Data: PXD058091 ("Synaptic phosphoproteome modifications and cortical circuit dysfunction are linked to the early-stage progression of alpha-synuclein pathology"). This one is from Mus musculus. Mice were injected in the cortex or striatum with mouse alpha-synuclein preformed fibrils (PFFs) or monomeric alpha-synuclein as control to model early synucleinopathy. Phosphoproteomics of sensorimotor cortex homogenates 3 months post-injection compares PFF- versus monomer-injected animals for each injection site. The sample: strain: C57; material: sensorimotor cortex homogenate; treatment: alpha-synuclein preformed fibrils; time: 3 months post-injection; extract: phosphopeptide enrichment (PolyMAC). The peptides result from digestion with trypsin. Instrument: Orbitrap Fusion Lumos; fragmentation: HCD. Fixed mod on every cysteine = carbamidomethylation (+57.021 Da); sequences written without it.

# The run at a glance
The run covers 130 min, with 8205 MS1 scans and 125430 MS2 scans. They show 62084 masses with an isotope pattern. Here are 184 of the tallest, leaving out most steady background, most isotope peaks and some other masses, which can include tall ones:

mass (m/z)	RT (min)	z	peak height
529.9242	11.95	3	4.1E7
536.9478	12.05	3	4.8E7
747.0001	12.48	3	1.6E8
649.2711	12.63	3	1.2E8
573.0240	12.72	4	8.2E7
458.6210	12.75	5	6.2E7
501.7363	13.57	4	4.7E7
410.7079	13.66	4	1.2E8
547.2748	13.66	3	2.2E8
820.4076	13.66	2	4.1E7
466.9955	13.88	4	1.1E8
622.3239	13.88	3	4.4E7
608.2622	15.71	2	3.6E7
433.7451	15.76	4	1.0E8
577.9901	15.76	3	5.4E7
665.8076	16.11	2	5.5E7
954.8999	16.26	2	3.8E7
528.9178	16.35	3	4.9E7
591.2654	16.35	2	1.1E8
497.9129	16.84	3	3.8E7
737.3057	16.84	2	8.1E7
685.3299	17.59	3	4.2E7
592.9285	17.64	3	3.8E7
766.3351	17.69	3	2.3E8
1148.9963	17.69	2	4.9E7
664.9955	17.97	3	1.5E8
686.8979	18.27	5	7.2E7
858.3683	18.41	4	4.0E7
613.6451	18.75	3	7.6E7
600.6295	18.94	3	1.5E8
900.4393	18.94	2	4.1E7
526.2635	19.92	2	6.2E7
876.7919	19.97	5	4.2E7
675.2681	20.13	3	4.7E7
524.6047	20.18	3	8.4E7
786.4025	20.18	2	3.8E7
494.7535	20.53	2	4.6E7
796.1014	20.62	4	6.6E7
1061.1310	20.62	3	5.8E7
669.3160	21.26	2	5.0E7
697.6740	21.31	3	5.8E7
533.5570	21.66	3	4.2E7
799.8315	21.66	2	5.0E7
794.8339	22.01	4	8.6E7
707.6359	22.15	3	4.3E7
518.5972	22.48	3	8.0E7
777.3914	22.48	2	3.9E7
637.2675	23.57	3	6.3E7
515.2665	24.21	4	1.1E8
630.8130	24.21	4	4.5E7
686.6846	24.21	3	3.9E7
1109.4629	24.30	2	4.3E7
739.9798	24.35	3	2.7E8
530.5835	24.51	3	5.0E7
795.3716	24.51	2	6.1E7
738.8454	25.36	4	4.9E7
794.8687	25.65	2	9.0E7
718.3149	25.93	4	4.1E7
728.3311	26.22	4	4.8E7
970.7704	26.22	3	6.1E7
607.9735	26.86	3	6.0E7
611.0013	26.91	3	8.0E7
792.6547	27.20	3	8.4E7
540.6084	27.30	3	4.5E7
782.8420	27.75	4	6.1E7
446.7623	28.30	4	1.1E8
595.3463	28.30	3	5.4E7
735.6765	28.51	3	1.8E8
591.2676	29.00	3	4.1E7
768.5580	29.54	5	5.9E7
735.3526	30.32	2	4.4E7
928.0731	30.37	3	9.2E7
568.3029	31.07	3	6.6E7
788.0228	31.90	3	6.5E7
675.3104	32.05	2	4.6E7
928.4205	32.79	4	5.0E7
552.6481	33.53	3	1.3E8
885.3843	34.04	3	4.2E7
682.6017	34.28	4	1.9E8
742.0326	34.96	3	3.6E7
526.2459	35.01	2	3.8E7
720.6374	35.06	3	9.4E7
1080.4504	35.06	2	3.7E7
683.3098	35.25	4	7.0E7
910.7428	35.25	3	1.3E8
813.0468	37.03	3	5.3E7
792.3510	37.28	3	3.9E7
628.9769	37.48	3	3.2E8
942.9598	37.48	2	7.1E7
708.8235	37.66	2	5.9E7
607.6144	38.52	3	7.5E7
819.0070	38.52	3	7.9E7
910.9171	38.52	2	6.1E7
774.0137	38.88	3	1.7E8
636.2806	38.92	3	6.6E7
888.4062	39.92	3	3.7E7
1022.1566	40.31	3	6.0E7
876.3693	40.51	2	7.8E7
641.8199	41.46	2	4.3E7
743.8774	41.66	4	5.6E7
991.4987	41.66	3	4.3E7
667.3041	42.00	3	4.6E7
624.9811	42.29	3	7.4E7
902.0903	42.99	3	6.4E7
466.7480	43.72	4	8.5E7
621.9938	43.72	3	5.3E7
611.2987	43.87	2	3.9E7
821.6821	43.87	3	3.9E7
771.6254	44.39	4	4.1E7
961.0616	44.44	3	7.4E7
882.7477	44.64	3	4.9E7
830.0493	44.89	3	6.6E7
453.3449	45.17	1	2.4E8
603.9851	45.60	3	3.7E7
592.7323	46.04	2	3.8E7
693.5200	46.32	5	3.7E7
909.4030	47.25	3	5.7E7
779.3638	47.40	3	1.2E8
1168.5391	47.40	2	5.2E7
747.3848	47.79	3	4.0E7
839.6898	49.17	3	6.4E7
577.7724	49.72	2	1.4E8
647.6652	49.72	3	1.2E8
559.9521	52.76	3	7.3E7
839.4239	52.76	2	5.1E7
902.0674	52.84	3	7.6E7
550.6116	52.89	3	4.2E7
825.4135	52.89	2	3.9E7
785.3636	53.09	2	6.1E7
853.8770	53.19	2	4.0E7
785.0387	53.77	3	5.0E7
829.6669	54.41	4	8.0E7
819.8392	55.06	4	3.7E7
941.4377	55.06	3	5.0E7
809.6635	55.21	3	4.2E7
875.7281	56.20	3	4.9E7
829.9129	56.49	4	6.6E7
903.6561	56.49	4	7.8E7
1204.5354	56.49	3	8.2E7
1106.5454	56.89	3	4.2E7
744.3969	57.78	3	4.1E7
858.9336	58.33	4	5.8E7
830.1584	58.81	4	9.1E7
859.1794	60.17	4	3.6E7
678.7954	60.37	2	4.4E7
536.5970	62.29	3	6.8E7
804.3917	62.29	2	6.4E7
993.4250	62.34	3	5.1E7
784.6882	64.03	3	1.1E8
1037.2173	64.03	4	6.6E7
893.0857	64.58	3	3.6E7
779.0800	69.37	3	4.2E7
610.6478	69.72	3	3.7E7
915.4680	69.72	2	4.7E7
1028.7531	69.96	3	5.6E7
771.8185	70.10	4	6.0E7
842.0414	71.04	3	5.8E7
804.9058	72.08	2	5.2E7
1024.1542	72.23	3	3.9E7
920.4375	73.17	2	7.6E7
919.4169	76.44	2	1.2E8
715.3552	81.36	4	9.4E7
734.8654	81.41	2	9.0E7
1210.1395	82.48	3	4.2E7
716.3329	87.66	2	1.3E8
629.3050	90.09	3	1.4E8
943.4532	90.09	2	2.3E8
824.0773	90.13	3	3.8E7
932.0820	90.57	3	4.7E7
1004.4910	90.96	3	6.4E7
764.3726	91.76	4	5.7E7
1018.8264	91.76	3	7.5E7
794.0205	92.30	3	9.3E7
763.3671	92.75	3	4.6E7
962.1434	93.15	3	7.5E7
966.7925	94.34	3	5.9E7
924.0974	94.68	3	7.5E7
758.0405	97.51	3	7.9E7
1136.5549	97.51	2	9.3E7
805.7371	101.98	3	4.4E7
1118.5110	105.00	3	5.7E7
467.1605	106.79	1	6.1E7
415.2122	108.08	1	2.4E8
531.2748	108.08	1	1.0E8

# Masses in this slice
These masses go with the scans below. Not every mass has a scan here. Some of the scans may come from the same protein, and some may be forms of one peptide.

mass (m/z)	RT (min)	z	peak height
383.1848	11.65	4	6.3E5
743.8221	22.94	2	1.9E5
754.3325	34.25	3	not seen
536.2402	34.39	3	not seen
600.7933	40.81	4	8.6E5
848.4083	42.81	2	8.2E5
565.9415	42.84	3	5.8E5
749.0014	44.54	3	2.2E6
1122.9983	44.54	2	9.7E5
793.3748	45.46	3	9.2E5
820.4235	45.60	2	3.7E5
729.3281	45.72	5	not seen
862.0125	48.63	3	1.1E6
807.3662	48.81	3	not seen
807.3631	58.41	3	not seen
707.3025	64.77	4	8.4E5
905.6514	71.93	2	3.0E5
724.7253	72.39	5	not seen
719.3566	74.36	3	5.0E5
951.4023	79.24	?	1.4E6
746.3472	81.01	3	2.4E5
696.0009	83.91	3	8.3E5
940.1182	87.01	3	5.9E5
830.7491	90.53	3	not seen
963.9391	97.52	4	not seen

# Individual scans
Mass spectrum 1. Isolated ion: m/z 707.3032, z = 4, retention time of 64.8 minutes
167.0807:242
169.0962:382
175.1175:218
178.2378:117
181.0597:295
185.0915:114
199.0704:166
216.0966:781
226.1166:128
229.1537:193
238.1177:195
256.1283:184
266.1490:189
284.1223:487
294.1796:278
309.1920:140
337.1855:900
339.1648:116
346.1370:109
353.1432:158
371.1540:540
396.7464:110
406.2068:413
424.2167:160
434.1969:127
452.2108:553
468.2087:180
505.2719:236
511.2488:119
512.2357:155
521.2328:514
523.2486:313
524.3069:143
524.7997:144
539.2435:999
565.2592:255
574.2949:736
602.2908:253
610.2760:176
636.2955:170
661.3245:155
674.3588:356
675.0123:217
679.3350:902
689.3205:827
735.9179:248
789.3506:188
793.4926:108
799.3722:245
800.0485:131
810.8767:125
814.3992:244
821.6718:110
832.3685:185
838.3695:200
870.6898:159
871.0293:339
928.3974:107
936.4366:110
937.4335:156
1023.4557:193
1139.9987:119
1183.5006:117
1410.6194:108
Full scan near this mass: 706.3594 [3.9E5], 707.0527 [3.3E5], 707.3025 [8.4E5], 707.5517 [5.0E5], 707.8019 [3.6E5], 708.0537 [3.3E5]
Interpreted peaks:
294.1796	y2+
799.3722	y6+
936.4366	y7+
1023.4557	y8+
512.2357	y8++
1410.6194	y11+
810.8767	y13++
821.6718	y20+++
870.6898	y21+++
216.0966	b2+
199.0704	b2-NH3+
346.1370	b3-NH3+
871.0293	y21+++ 13C
937.4335	y7+ 13C
Proposed peptides:
#1 SQFSESESRS(+79.97)PLEEESHSTWMFK as its M+1 isotope	35%
#2 SQFSES(+79.97)ESRSPLEEESHSTWMFK as its M+1 isotope	15%
#3 SQFS(+79.97)ESESRSPLEEESHSTWMFK as its M+1 isotope	15%
#4 SQFSESES(+79.97)RSPLEEESHSTWMFK as its M+1 isotope	10%

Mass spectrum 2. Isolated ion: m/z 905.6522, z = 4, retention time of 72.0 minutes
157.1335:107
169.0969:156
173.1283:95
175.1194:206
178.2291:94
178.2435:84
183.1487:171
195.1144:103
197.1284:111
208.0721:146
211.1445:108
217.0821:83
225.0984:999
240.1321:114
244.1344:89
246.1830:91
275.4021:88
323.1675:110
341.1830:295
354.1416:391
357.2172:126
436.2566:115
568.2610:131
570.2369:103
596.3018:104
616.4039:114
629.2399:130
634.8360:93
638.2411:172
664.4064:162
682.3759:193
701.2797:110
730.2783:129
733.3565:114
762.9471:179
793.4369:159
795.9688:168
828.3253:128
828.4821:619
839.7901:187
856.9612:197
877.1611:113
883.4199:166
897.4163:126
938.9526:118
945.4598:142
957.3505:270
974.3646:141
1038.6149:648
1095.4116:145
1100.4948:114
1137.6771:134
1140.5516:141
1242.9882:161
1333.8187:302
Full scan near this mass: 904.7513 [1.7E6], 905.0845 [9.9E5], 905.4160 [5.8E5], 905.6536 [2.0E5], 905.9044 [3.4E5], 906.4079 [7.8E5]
Interpreted peaks:
246.1830	y2+
616.4039	y5+
828.4821	y7+
1038.6149	y9+
1137.6771	y10+
1333.8187	y12+
225.0984	b2+
354.1416	b3+
762.9471	b21+++
357.2172	y3-H2O+
839.7901	b17-H3PO4++
341.1830	int. PDK
664.4064	int. PLPDKI
682.3759	int. PDKIEV
Proposed peptides:
#1 SHETDGGS(+79.97)AHGDEEDDGPHFEPVVPLPDKIEVK	65%
#2 SHET(+79.97)DGGSAHGDEEDDGPHFEPVVPLPDKIEVK	25%

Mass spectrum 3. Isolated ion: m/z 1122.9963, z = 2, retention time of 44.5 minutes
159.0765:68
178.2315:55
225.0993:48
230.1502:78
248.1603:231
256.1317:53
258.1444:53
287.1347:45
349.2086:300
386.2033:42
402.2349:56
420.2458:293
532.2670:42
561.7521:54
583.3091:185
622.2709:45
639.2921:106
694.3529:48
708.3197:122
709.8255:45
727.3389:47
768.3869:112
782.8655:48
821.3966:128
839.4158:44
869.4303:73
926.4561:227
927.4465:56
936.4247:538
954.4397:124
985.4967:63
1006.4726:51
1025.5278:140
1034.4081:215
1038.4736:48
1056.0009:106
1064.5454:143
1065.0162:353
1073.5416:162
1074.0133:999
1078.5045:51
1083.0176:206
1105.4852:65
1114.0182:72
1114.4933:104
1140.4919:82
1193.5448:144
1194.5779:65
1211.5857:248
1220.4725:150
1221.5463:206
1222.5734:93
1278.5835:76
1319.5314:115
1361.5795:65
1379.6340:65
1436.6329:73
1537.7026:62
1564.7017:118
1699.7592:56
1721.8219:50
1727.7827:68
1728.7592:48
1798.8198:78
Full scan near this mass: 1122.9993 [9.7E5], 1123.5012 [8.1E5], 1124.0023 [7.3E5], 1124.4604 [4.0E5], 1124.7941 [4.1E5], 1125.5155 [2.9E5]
Interpreted peaks:
248.1603	y2+
349.2086	y3+
420.2458	y4+
583.3091	y5+
768.3869	y7+
869.4303	y8+
926.4561	y9+
1025.5278	y10+
1211.5857	y12+
639.2921	b5+
1034.4081	b8+
1220.4725	b10+
1319.5314	b11+
230.1502	y2-H2O+
402.2349	y4-H2O+
1194.5779	y12-NH3+
622.2709	b5-NH3+
708.3197	b6-H3PO4+
821.3966	b7-H3PO4+
936.4247	b8-H3PO4+
561.7521	b10-H3PO4++
1221.5463	b11-H3PO4+
1278.5835	b12-H3PO4+
1379.6340	b13-H3PO4+
1436.6329	b14-H3PO4+
1564.7017	b15-H3PO4+
782.8655	b15-H3PO4++
1727.7827	b16-H3PO4+
1798.8198	b17-H3PO4+
1074.0133	precursor-H3PO4++
1114.4933	precursor-NH3++
159.0765	int. GT
258.1444	int. VGT
287.1347	int. TGQ
Proposed peptides:
#1 YTMSRS(+79.97)LDGEVGTGQYATTK	90%

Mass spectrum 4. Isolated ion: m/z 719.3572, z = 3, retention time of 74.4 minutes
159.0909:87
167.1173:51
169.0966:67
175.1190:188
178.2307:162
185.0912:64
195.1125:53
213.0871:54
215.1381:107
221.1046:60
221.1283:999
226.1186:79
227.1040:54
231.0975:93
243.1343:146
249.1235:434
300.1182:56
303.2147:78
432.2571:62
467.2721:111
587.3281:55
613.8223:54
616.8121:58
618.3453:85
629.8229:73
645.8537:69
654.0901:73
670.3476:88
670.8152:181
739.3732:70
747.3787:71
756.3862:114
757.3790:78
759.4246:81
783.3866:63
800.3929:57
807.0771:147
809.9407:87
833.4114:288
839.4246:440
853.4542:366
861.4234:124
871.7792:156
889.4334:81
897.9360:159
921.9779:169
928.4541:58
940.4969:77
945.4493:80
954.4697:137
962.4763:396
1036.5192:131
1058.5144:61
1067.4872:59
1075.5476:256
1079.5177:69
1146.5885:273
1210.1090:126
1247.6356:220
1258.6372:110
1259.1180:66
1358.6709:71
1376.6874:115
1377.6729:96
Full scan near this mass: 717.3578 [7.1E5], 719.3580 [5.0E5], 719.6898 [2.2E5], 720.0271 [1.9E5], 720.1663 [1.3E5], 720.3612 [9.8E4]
Interpreted peaks:
175.1190	y1+
303.2147	y2+
432.2571	y3+
618.3453	y4+
747.3787	y5+
861.4234	y6+
962.4763	y7+
1075.5476	y8+
1146.5885	y9+
1247.6356	y10+
1376.6874	y11+
739.3732	y12++
833.4114	y14++
897.9360	y15++
954.4697	y16++
249.1235	b2+
945.4493	y7-NH3+
1058.5144	y8-NH3+
1358.6709	y11-H2O+
221.1283	a2+
213.0871	int. ET-H2O
215.1381	int. LT
231.0975	int. ET
243.1343	int. LE
159.0909	Imm-W
Proposed peptides:
#1 TFLETSTETALTNEWEKR	99%

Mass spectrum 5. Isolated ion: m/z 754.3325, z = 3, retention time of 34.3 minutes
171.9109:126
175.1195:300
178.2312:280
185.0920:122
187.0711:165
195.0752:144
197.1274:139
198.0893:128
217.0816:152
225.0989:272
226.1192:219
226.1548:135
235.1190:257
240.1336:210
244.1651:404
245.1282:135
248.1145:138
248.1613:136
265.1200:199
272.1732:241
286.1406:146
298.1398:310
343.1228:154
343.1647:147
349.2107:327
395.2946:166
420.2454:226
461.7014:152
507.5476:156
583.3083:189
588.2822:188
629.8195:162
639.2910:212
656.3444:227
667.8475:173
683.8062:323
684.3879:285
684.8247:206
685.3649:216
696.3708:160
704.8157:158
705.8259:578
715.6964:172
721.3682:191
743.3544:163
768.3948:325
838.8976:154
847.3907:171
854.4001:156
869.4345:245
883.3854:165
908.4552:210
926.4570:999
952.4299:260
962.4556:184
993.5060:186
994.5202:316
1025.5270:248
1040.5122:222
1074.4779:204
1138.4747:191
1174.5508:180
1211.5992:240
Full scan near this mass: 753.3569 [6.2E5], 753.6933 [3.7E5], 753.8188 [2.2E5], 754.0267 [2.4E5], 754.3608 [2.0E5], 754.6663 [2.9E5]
Interpreted peaks:
248.1613	y2+
349.2107	y3+
420.2454	y4+
583.3083	y5+
768.3948	y7+
869.4345	y8+
926.4570	y9+
1025.5270	y10+
1211.5992	y12+
265.1200	b2+
908.4552	y9-H2O+
952.4299	b8-H3PO4+
1138.4747	b10-H3PO4+
286.1406	int. LDG
343.1647	int. GEVG
Proposed peptides:
#1 YTM(+15.99)S(+79.97)RSLDGEVGTGQYATTK	45%
#2 YTM(+15.99)SRS(+79.97)LDGEVGTGQYATTK	45%

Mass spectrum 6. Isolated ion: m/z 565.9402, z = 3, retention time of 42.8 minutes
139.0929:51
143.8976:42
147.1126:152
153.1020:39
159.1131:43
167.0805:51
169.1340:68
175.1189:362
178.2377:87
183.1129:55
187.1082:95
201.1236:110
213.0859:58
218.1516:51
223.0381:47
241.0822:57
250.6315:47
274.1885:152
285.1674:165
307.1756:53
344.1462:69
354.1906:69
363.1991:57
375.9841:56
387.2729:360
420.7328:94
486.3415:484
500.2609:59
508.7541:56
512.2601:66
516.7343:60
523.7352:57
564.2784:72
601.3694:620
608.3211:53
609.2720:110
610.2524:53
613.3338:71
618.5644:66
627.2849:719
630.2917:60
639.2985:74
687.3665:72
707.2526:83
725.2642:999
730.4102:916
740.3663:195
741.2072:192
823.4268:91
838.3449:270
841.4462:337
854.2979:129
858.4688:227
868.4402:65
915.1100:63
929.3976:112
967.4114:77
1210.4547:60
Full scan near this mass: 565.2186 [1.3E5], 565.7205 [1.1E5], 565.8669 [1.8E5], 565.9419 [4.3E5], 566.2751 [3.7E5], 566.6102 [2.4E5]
Interpreted peaks:
175.1189	y1+
274.1885	y2+
387.2729	y3+
486.3415	y4+
601.3694	y5+
730.4102	y6+
858.4688	y7+
285.1674	b2+
725.2642	b6+
838.3449	b7+
841.4462	y7-NH3+
420.7328	y7-H2O++
354.1906	b3-H3PO4+
512.2601	b5-H3PO4+
627.2849	b6-H3PO4+
707.2526	b6-H2O+
740.3663	b7-H3PO4+
868.4402	b8-H3PO4+
344.1462	int. EDV
Proposed peptides:
#1 RQS(+79.97)GTDLQEDVIVR	90%
#2 RQSGT(+79.97)DLQEDVIVR	5%

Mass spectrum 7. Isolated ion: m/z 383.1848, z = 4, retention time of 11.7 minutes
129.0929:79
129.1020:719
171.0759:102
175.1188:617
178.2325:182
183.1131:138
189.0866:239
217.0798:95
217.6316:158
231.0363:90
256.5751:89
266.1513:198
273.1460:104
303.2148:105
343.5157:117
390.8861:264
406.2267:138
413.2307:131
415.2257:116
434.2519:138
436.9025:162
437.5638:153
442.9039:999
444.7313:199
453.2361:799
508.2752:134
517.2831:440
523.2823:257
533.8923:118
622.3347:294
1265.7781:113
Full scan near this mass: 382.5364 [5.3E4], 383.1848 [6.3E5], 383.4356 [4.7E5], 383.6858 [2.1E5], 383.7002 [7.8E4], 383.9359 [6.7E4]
Interpreted peaks: -
Proposed peptides: none found

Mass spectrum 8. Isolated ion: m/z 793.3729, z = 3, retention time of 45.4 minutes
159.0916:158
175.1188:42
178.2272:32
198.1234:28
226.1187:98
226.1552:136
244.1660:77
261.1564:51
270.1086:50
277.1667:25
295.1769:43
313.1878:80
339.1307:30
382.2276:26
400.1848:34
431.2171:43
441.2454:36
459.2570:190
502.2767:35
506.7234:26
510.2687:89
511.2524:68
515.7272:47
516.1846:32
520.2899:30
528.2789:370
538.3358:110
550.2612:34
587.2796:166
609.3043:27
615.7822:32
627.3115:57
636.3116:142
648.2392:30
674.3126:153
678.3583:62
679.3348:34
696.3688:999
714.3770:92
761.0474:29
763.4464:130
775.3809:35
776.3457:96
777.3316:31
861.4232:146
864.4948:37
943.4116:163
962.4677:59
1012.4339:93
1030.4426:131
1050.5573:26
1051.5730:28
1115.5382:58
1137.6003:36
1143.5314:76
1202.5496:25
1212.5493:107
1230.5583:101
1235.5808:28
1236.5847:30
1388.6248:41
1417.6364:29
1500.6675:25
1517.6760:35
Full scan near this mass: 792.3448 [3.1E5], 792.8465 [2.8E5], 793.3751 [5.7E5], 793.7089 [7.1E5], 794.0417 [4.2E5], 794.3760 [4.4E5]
Interpreted peaks:
244.1660	y2+
636.3116	y5+
861.4232	y7+
431.2171	y7++
962.4677	y8+
1235.5808	y10+
587.2796	b5+
674.3126	b6+
943.4116	b9+
1030.4426	b10+
515.7272	b10++
1143.5314	b11+
1230.5583	b12+
615.7822	b12++
1517.6760	b14+
226.1552	y2-H2O+
313.1878	y3-H3PO4+
538.3358	y5-H3PO4+
763.4464	y7-H3PO4+
382.2276	y7-H3PO4++
864.4948	y8-H3PO4+
1137.6003	y10-H3PO4+
1012.4339	b10-H2O+
506.7234	b10-H2O++
1212.5493	b12-H2O+
1500.6675	b14-NH3+
1115.5382	a11+
198.1234	int. PQ-CO
226.1187	int. PQ
270.1086	int. PGD
159.0916	Imm-W
1236.5847	y10+ 13C
Proposed peptides:
#1 RSEVDSPGDSLSWTPQPKS(+79.97)PK	99%

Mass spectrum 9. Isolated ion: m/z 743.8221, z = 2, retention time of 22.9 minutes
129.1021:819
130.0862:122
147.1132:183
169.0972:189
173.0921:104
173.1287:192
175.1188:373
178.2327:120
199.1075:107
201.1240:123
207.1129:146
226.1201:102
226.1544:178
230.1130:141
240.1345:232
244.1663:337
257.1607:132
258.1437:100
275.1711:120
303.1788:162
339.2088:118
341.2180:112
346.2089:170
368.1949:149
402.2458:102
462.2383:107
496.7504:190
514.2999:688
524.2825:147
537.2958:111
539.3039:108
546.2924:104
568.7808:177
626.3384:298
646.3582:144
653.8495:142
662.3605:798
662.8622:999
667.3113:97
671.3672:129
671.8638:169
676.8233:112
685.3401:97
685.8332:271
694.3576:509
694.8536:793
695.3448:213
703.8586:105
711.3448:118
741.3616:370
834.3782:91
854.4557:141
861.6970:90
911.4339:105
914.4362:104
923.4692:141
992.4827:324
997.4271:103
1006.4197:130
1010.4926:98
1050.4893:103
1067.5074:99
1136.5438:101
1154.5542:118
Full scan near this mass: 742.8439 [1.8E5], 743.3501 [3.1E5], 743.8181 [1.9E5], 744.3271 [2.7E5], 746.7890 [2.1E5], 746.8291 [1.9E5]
Interpreted peaks:
175.1188	y1+
303.1788	y2+
402.2458	y3+
539.3039	y4+
626.3384	y5+
741.3616	y6+
854.4557	y7+
923.4692	y8-H3PO4+
462.2383	y8-H3PO4++
1010.4926	y9-H3PO4+
1067.5074	y10-H3PO4+
1154.5542	y11-H3PO4+
207.1129	a2+
Proposed peptides:
#1 FSSGSS(+79.97)IDSHVQR	98%

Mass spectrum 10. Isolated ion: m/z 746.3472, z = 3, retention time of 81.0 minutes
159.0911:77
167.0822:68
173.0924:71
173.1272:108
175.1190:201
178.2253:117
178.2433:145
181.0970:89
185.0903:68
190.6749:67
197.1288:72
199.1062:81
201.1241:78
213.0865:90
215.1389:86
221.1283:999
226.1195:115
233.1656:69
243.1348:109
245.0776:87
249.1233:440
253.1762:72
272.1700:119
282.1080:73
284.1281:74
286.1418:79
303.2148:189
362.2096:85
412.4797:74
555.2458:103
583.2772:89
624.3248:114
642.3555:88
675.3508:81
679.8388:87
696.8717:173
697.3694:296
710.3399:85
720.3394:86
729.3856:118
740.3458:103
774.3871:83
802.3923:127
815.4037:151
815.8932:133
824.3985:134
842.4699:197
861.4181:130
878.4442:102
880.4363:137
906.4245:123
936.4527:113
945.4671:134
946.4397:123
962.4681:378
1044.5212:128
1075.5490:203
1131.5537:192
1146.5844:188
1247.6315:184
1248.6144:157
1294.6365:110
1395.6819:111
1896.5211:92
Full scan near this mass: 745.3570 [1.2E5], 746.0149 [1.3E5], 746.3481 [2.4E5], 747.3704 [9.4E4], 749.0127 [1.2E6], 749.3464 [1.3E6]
Interpreted peaks:
175.1190	y1+
303.2148	y2+
861.4181	y6+
962.4681	y7+
1075.5490	y8+
1146.5844	y9+
1247.6315	y10+
624.3248	y10++
249.1233	b2+
362.2096	b3+
679.8388	y11-H2O++
824.3985	y14-H3PO4++
945.4671	y16-H3PO4++
221.1283	a2+
740.3458	precursor-NH3+++
173.0924	int. TA
197.1288	int. LT-H2O
215.1389	int. LT
243.1348	int. LE
159.0911	Imm-W
Proposed peptides:
#1 TFLETS(+79.97)TETALTNEWEKR as its M+1 isotope	50%
#2 TFLET(+79.97)STETALTNEWEKR as its M+1 isotope	40%
#3 TFLETST(+79.97)ETALTNEWEKR as its M+1 isotope	10%

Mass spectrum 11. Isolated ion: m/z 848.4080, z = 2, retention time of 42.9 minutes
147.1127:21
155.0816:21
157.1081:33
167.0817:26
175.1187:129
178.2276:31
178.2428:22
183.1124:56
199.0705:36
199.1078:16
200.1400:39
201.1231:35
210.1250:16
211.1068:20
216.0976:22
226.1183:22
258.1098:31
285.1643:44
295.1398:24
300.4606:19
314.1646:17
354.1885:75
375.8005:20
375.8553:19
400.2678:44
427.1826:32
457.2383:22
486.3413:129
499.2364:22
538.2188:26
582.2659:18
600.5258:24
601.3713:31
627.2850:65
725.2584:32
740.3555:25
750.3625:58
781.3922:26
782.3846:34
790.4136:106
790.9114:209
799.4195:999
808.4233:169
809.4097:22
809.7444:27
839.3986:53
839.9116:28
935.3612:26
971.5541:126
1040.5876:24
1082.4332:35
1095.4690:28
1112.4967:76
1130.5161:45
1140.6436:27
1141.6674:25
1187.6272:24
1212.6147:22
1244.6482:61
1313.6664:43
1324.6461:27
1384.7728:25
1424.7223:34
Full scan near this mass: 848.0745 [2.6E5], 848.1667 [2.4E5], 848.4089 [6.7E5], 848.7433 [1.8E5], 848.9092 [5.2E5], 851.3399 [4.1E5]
The same neutral mass as scan 6, at another charge and at about the same time. The peaks in common include that scan's b2+, b6+, y1+, y4+ and y5+.
Interpreted peaks:
175.1187	y1+
486.3413	y4+
601.3713	y5+
971.5541	y8+
1187.6272	y10+
1244.6482	y11+
285.1643	b2+
725.2584	b6+
157.1081	y1-H2O+
1313.6664	y12-H3PO4+
354.1885	b3-H3PO4+
627.2850	b6-H3PO4+
499.2364	b9-H3PO4++
1112.4967	b10-H3PO4+
1324.6461	b12-H3PO4+
799.4195	precursor-H3PO4++
839.3986	precursor-H2O++
258.1098	int. QE
Proposed peptides:
#1 RQS(+79.97)GTDLQEDVIVR	99%

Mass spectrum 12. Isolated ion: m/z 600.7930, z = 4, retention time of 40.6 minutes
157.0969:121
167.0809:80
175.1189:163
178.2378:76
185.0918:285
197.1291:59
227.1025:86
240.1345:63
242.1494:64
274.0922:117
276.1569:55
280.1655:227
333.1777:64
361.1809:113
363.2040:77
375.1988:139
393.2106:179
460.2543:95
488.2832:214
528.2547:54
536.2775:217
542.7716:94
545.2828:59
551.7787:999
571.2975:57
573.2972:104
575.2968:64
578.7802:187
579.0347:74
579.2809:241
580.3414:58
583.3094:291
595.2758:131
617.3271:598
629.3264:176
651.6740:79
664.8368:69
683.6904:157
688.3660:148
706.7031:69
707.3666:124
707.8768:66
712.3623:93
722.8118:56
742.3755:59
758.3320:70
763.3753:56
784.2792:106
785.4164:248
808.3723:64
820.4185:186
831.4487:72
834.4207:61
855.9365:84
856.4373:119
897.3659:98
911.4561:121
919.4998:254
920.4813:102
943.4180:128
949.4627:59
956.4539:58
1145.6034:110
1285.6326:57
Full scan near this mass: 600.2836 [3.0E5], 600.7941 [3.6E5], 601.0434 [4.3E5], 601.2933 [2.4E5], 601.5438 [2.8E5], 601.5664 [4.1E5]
Interpreted peaks:
175.1189	y1+
375.1988	y3+
488.2832	y4+
617.3271	y5+
688.3660	y6+
785.4164	y7+
393.2106	y7++
1285.6326	y11+
707.3666	y12++
820.4185	y14++
855.9365	y15++
683.6904	y18+++
579.0347	y20++++
185.0918	b2+
808.3723	b14++
595.2758	b16+++
763.3753	y13-NH3++
911.4561	y16-NH3++
167.0809	b2-H2O+
157.0969	a2+
856.4373	y15++ 13C
Proposed peptides:
#1 SPS(+79.97)PLQAPEKEKENPAELAER	75%
#2 S(+79.97)PSPLQAPEKEKENPAELAER	25%

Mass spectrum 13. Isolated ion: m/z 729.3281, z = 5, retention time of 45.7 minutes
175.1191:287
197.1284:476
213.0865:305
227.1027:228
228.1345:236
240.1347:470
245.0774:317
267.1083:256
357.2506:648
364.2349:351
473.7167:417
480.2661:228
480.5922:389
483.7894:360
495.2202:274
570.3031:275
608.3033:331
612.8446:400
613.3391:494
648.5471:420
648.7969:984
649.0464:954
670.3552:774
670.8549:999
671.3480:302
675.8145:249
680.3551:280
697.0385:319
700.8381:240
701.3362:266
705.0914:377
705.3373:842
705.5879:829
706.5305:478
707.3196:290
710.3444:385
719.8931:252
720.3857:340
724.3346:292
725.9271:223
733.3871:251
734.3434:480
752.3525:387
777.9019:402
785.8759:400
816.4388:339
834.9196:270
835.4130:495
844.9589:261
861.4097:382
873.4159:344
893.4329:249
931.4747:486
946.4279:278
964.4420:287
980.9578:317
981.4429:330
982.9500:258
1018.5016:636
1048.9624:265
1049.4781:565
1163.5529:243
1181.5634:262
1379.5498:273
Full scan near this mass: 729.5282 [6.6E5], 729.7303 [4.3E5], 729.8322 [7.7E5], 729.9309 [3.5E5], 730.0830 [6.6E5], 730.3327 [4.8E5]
Interpreted peaks:
357.2506	y3+
816.4388	y7+
931.4747	y8+
1018.5016	y9+
1181.5634	y10+
752.3525	b6+
964.4420	b8+
1163.5529	y10-H2O+
675.8145	y12-NH3++
240.1347	b2-H2O+
734.3434	b6-H2O+
946.4279	b8-H2O+
473.7167	b8-H2O++
725.9271	precursor-NH3^5
495.2202	int. EDLH
Proposed peptides:
#1 EKEDLHPDPEVQS(+79.97)AKDETFGEYSDSDEKPLK	35%
#2 EKEDLHPDPEVQSAKDET(+79.97)FGEYSDSDEKPLK	25%

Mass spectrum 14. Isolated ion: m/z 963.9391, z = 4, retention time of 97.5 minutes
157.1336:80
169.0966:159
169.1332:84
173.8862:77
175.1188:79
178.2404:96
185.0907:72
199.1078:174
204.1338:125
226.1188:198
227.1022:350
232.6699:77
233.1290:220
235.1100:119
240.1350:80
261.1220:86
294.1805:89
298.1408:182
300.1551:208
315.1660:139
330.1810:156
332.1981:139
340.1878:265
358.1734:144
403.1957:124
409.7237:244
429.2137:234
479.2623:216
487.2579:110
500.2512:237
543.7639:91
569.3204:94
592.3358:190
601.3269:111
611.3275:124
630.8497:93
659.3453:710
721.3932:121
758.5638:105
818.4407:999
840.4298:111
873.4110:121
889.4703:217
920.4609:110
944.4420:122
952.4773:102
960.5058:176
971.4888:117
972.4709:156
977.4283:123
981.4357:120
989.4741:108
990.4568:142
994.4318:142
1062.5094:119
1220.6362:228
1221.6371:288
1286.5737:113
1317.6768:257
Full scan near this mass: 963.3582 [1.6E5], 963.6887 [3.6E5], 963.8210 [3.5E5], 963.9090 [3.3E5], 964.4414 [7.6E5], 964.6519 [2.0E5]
Interpreted peaks:
204.1338	y2+
332.1981	y3+
479.2623	y4+
240.1350	y4++
592.3358	y5+
721.3932	y6+
818.4407	y7+
409.7237	y7++
889.4703	y8+
960.5058	y9+
1220.6362	y11+
1317.6768	y12+
659.3453	y12++
300.1551	b3+
981.4357	b9+
315.1660	y3-NH3+
429.2137	b4-H2O+
157.1336	a2+
169.0966	int. AP
199.1078	int. PE-CO
227.1022	int. PE
233.1290	int. PY-CO
235.1100	int. FS
261.1220	int. PY
298.1408	int. APE
340.1878	int. PEL
358.1734	int. PPY
403.1957	int. PYAA
487.2579	int. PELF
500.2512	int. PPYAA
1221.6371	y11+ 13C
Proposed peptides:
#1 IADFGFSNEFTFGNKLDTFCGS(+79.97)PPYAAPELFQGK	45%
#2 IADFGFSNEFT(+79.97)FGNKLDTFCGSPPYAAPELFQGK	20%
#3 IADFGFSNEFTFGNKLDT(+79.97)FCGSPPYAAPELFQGK	15%
#4 IADFGFS(+79.97)NEFTFGNKLDTFCGSPPYAAPELFQGK	10%

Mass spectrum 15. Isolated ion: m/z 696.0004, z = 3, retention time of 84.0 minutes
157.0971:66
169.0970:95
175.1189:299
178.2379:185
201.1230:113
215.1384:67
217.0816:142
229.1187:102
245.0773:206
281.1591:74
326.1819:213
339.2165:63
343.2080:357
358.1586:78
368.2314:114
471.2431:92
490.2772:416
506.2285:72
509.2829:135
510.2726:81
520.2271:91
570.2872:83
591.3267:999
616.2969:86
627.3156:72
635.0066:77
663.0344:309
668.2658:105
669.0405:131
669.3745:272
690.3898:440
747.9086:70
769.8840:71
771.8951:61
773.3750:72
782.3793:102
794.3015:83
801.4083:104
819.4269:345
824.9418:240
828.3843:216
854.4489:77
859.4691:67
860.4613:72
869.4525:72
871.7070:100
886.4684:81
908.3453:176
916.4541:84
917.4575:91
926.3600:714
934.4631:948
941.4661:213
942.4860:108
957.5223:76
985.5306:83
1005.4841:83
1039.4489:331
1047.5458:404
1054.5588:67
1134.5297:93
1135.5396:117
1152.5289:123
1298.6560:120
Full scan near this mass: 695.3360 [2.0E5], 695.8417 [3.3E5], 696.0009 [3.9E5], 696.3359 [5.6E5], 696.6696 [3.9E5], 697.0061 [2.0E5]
Interpreted peaks:
175.1189	y1+
343.2080	y3+
490.2772	y4+
591.3267	y5+
690.3898	y6+
934.4631	y8+
1047.5458	y9+
668.2658	b6+
926.3600	b9+
1039.4489	b10+
520.2271	b10++
1152.5289	b11+
326.1819	y3-NH3+
916.4541	y8-H2O+
169.0970	b2-NH3+
368.2314	b4-H3PO4+
570.2872	b6-H3PO4+
627.3156	b7-H3PO4+
794.3015	b8-H2O+
828.3843	b9-H3PO4+
908.3453	b9-H2O+
941.4661	b10-H3PO4+
471.2431	b10-H3PO4++
1054.5588	b11-H3PO4+
1134.5297	b11-H2O+
201.1230	int. IS
217.0816	int. DE-CO
229.1187	int. LD
245.0773	int. DE
358.1586	int. LDE
917.4575	y8-H2O+ 13C
1135.5396	b11-H2O+ 13C
Proposed peptides:
#1 KGS(+79.97)ISDGSNILDEVTFPAR	60%
#2 KGSIS(+79.97)DGSNILDEVTFPAR	35%

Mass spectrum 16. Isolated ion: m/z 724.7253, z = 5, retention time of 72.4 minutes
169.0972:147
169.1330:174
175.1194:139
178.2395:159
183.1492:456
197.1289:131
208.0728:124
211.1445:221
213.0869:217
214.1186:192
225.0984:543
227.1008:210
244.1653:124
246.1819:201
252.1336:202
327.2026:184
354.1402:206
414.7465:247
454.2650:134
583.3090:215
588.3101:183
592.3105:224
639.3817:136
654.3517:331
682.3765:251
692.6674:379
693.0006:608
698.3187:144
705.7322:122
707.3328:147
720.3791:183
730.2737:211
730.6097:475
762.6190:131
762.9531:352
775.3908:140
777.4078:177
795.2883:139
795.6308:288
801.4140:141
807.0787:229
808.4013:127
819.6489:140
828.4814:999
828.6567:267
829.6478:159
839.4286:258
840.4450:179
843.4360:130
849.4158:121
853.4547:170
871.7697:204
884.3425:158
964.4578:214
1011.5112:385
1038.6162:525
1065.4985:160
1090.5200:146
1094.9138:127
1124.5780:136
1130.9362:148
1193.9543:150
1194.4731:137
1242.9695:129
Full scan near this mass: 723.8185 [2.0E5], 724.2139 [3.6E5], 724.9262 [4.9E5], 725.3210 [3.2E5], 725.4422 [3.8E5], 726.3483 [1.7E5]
Interpreted peaks:
246.1819	y2+
828.4814	y7+
414.7465	y7++
1038.6162	y9+
225.0984	b2+
354.1402	b3+
795.2883	b22+++
1094.9138	b21-H3PO4++
454.2650	int. LPDK
583.3090	int. PDKIE
682.3765	int. PDKIEV
Proposed peptides:
#1 SHETDGGS(+79.97)AHGDEEDDGPHFEPVVPLPDKIEVK	30%
#2 SHET(+79.97)DGGSAHGDEEDDGPHFEPVVPLPDKIEVK	30%

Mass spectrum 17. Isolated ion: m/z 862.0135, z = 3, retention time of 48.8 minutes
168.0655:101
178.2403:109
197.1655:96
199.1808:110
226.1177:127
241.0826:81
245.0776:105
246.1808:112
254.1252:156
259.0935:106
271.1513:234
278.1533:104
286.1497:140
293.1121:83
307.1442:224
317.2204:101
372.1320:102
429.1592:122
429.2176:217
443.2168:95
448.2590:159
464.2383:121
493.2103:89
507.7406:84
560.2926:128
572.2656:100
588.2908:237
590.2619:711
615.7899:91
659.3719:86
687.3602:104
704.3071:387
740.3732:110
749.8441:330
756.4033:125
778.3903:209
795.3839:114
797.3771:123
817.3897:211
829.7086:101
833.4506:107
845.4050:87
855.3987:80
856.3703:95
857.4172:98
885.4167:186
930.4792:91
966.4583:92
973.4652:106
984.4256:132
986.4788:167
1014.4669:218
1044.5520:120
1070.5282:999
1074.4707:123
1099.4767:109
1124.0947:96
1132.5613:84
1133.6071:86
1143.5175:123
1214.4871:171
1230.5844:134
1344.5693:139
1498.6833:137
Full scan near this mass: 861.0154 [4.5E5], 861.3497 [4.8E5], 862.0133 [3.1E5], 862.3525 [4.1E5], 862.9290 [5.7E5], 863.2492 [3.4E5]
Interpreted peaks:
246.1808	y2+
317.2204	y3+
448.2590	y4+
740.3732	y6+
855.3987	y7+
984.4256	y8+
1099.4767	y9+
1214.4871	y10+
271.1513	b2+
588.2908	b5+
687.3602	b6+
254.1252	b2-NH3+
885.4167	b8-H3PO4+
443.2168	b8-H3PO4++
1014.4669	b9-H3PO4+
507.7406	b9-H3PO4++
1143.5175	b10-H3PO4+
572.2656	b10-H3PO4++
560.2926	a5+
Proposed peptides:
#1 NRPGYVS(+79.97)EEEEDDEDYEMAVK	99%

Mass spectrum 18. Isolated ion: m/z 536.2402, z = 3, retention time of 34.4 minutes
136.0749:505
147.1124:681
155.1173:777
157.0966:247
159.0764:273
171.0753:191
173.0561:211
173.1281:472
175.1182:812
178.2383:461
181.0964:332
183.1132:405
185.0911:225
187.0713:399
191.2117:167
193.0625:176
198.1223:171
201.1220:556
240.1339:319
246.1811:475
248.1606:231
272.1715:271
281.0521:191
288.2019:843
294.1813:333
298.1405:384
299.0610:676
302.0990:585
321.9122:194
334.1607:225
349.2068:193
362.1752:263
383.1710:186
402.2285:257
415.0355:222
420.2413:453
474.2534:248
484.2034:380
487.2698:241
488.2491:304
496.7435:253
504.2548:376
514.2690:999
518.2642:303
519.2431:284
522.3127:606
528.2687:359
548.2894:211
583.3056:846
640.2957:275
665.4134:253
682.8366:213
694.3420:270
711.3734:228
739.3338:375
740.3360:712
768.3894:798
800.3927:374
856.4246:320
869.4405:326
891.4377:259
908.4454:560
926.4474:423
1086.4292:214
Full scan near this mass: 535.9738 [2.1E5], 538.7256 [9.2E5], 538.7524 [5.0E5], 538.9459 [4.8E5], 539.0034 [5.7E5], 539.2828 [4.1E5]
Compared with scan 3, this peptide measures about 638.28 Da lighter. Recurring here: that scan's y2+, y3+, y4+, y5+, y7+, y8+ and y9+.
Interpreted peaks:
147.1124	y1+
248.1606	y2+
349.2068	y3+
420.2413	y4+
583.3056	y5+
711.3734	y6+
768.3894	y7+
869.4405	y8+
926.4474	y9+
402.2285	y4-H2O+
694.3420	y6-NH3+
908.4454	y9-H2O+
504.2548	y10-H2O++
183.1132	b2-H3PO4+
298.1405	b3-H3PO4+
484.2034	b5-H3PO4+
640.2957	b7-H3PO4+
302.0990	int. DGE
136.0749	Imm-Y
Proposed peptides:
#1 S(+79.97)LDGEVGTGQYATTK	99%

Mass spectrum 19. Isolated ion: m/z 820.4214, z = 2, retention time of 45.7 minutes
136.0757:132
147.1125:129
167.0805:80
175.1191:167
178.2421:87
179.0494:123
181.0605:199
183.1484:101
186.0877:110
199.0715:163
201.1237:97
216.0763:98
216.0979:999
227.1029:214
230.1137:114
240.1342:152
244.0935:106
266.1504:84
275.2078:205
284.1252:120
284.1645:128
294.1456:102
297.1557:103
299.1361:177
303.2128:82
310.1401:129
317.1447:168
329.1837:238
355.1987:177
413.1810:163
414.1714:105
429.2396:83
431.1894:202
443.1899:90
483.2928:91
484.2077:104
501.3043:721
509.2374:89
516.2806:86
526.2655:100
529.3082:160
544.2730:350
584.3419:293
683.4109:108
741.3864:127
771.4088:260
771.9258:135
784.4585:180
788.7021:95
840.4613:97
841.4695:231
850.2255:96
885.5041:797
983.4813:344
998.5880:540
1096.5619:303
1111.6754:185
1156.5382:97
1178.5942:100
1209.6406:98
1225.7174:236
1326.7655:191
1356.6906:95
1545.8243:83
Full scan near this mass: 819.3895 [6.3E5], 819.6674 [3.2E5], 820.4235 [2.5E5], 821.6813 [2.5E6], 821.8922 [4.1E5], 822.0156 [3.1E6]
Interpreted peaks:
147.1125	y1+
275.2078	y2+
501.3043	y4+
983.4813	y8+
1096.5619	y9+
1209.6406	y10+
216.0979	b2+
317.1447	b3+
431.1894	b4+
544.2730	b5+
483.2928	y4-H2O+
584.3419	y5-H3PO4+
683.4109	y6-H3PO4+
784.4585	y7-H3PO4+
885.5041	y8-H3PO4+
998.5880	y9-H3PO4+
1111.6754	y10-H3PO4+
1225.7174	y11-H3PO4+
1326.7655	y12-H3PO4+
199.0715	b2-NH3+
299.1361	b3-H2O+
413.1810	b4-H2O+
526.2655	b5-H2O+
741.3864	b7-NH3+
516.2806	a5+
201.1237	int. TV
227.1029	int. PE
230.1137	int. QT
329.1837	int. TNL
355.1987	int. PEK
Proposed peptides:
#1 SQTNLITTVT(+79.97)PEKK	99%

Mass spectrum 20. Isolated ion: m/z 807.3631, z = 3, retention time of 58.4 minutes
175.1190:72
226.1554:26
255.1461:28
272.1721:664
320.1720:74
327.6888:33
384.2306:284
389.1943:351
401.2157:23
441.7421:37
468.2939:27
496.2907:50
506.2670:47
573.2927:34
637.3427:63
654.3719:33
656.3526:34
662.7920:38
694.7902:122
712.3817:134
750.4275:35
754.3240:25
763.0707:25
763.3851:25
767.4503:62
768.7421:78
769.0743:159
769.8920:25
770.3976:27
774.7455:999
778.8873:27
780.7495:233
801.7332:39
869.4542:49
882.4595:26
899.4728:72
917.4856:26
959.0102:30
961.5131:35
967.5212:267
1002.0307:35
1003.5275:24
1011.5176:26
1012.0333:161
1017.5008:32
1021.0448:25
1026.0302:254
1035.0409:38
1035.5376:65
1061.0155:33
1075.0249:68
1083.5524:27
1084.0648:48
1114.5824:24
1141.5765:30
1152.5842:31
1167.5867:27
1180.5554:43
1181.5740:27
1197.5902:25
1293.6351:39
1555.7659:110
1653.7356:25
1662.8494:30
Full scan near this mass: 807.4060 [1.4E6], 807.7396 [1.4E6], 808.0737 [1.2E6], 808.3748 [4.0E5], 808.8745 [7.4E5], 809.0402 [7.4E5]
Interpreted peaks:
175.1190	y1+
272.1721	y2+
654.3719	y5+
327.6888	y5++
767.4503	y6+
384.2306	y6++
255.1461	y2-NH3+
637.3427	y5-NH3+
750.4275	y6-NH3+
496.2907	int. LERP
Proposed peptides:
#1 SST(+79.97)PEGNDVAGSLGDEGLERPPR	25%
#2 S(+79.97)STPEGNDVAGSLGDEGLERPPR	15%
#3 SS(+79.97)TPEGNDVAGSLGDEGLERPPR	10%
#4 SSTPEGNDVAGS(+79.97)LGDEGLERPPR	5%

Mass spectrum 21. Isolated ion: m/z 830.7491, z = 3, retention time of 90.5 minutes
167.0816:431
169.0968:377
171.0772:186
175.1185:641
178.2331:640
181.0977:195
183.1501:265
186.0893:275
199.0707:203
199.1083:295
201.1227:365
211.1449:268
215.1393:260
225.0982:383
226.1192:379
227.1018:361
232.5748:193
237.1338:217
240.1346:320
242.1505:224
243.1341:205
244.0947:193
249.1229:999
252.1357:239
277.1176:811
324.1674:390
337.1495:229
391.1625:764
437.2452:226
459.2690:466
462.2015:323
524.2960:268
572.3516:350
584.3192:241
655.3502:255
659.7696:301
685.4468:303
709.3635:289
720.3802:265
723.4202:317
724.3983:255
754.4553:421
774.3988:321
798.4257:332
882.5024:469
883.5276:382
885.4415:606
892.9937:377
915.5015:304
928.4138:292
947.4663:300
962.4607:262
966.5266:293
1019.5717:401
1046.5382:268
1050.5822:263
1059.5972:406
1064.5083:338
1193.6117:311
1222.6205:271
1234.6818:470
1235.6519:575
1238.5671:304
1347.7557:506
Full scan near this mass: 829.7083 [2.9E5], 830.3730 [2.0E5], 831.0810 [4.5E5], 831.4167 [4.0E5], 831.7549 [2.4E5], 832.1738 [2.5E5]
Interpreted peaks:
175.1185	y1+
459.2690	y4+
572.3516	y5+
685.4468	y6+
277.1176	b2+
391.1625	b3+
462.2015	b4+
754.4553	y7-H3PO4+
882.5024	y8-H3PO4+
1019.5717	y9-H3PO4+
1234.6818	y11-H3PO4+
1347.7557	y12-H3PO4+
928.4138	b8-H2O+
249.1229	a2+
324.1674	int. SHV
Proposed peptides:
#1 FENAFLSHVISQHQS(+79.97)LLGNIR	99%

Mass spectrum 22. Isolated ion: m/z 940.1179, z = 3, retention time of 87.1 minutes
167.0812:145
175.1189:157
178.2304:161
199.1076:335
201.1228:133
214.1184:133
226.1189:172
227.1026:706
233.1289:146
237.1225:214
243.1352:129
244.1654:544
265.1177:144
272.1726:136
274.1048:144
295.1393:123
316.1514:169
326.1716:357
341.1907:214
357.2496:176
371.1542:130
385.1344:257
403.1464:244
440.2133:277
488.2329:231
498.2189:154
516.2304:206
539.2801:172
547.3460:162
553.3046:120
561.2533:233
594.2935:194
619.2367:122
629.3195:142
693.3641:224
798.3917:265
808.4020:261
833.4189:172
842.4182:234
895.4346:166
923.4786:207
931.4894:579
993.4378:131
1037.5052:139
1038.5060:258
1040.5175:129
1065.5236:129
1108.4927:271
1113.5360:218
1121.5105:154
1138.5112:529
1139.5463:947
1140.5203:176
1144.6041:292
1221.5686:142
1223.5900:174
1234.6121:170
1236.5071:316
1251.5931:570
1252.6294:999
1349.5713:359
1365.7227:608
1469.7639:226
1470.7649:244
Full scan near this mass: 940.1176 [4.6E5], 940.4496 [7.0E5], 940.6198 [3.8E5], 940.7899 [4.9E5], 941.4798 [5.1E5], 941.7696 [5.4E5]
Interpreted peaks:
244.1654	y2+
357.2496	y3+
931.4894	y9+
1144.6041	y11+
1469.7639	y14+
1349.5713	b12+
167.0812	b2-H3PO4+
403.1464	b3-H2O+
594.2935	b6-H3PO4+
693.3641	b7-H3PO4+
808.4020	b8-H3PO4+
895.4346	b9-H3PO4+
1138.5112	b11-H3PO4+
1251.5931	b12-H3PO4+
1121.5105	b21-H2O++
274.1048	int. GDT
316.1514	int. DTV
326.1716	int. DLP
341.1907	int. RPS
440.2133	int. PEVN
539.2801	int. PEVNV
1470.7649	y14+ 13C
Proposed peptides:
#1 S(+79.97)PRPSSVDSQDLPEVNVGDTVAMLPK	70%
#2 SPRPS(+79.97)SVDSQDLPEVNVGDTVAMLPK	10%
#3 SPRPSS(+79.97)VDSQDLPEVNVGDTVAMLPK	10%
Likely co-fragmented peptide: EASDIILTDDNFTSIVK (2+), giving b5+ 516.2304, y5+ 547.3460, y8+ 923.4786, y9+ 1038.5060, y12+ 1365.7227

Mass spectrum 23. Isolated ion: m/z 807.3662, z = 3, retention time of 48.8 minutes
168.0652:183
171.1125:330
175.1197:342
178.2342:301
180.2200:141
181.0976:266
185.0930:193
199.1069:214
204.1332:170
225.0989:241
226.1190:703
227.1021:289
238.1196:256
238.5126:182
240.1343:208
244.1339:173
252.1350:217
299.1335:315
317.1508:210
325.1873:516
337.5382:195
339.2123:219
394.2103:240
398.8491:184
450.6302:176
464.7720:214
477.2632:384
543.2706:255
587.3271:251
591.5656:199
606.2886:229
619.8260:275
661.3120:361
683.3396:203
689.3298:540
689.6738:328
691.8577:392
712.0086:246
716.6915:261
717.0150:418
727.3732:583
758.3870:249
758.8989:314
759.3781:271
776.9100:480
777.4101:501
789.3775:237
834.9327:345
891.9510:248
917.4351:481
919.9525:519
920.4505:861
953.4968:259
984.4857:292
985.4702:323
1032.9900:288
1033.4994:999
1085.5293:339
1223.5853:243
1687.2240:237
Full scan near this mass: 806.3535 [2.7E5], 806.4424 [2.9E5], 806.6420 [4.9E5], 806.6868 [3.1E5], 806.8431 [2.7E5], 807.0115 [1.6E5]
Interpreted peaks:
175.1197	y1+
477.2632	y8++
619.8260	y11++
691.8577	y13++
727.3732	y14++
776.9100	y15++
919.9525	y18++
984.4857	y19++
1032.9900	y20++
683.3396	y13-NH3++
777.4101	y15++ 13C
920.4505	y18++ 13C
Proposed peptides:
#1 SST(+79.97)PEGNDVAGSLGDEGLERPPR	35%
#2 S(+79.97)STPEGNDVAGSLGDEGLERPPR	30%
#3 SS(+79.97)TPEGNDVAGSLGDEGLERPPR	25%

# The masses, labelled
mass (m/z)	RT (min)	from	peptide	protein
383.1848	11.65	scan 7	not assigned	-
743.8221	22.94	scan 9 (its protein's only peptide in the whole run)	FSSGSS(+79.97)IDSHVQR	Sgsm2 (rests on one peptide)
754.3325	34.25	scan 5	YTM(+15.99)S(+79.97)RSLDGEVGTGQYATTK (site uncertain)	a variant or close relative of Epb41l3
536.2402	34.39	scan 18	S(+79.97)LDGEVGTGQYATTK	a variant or close relative of Epb41l3
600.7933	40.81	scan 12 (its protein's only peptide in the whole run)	SPS(+79.97)PLQAPEKEKENPAELAER (site uncertain)	Efr3b (rests on one peptide)
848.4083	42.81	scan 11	RQS(+79.97)GTDLQEDVIVR	Myo9a
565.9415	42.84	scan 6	RQS(+79.97)GTDLQEDVIVR (site uncertain)	Myo9a
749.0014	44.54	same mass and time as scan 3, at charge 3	YTMSRS(+79.97)LDGEVGTGQYATTK	a variant or close relative of Epb41l3
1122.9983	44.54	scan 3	YTMSRS(+79.97)LDGEVGTGQYATTK	a variant or close relative of Epb41l3
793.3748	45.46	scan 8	RSEVDSPGDSLSWTPQPKS(+79.97)PK	Kiaa1671
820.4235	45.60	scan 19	SQTNLITTVT(+79.97)PEKK	Epb41l3
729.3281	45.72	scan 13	EKEDLHPDPEVQS(+79.97)AKDETFGEYSDSDEKPLK (only a guess)	Chl1, if the peptide is right
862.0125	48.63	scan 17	NRPGYVS(+79.97)EEEEDDEDYEMAVK	Ranbp2
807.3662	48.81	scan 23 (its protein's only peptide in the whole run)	SST(+79.97)PEGNDVAGSLGDEGLERPPR (site uncertain)	Gse1 (rests on one peptide)
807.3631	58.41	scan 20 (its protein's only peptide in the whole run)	SST(+79.97)PEGNDVAGSLGDEGLERPPR (only a guess)	Gse1, if the peptide is right (rests on one peptide)
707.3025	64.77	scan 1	SQFSESESRS(+79.97)PLEEESHSTWMFK as its M+1 isotope (site uncertain)	Kiaa1671
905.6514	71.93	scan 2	SHETDGGS(+79.97)AHGDEEDDGPHFEPVVPLPDKIEVK (site uncertain)	Ranbp2
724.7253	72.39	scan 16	SHETDGGS(+79.97)AHGDEEDDGPHFEPVVPLPDKIEVK (only a guess)	Ranbp2, if the peptide is right
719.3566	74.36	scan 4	TFLETSTETALTNEWEKR	Epb41l3
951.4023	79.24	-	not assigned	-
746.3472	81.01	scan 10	TFLETS(+79.97)TETALTNEWEKR as its M+1 isotope (site uncertain)	Epb41l3
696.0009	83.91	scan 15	KGS(+79.97)ISDGSNILDEVTFPAR (site uncertain)	Mlc1
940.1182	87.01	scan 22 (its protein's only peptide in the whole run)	S(+79.97)PRPSSVDSQDLPEVNVGDTVAMLPK (site uncertain)	Fam131a (rests on one peptide)
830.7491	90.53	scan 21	FENAFLSHVISQHQS(+79.97)LLGNIR	Atp5f1a
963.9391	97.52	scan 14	IADFGFSNEFTFGNKLDTFCGS(+79.97)PPYAAPELFQGK (site uncertain)	Mark2

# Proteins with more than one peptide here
- Scans 1 and 8: 2 peptides of Uncharacterized protein KIAA1671 (Kiaa1671, Q8BRV5). These scans cover residues 170-192 and 241-261 of its 308 residues.
- Scans 2 and 17: 2 peptides of E3 SUMO-protein ligase RanBP2 (Ranbp2, Q9ERU9). These scans cover residues 1147-1179 and 2499-2519 of its 3053 residues. Scan 16 may belong here too.
- Scans 3, 4, 5, 10, 18 and 19: 4 peptides of Band 4.1-like protein 3 (Epb41l3, Q9WV92) or of its close relatives.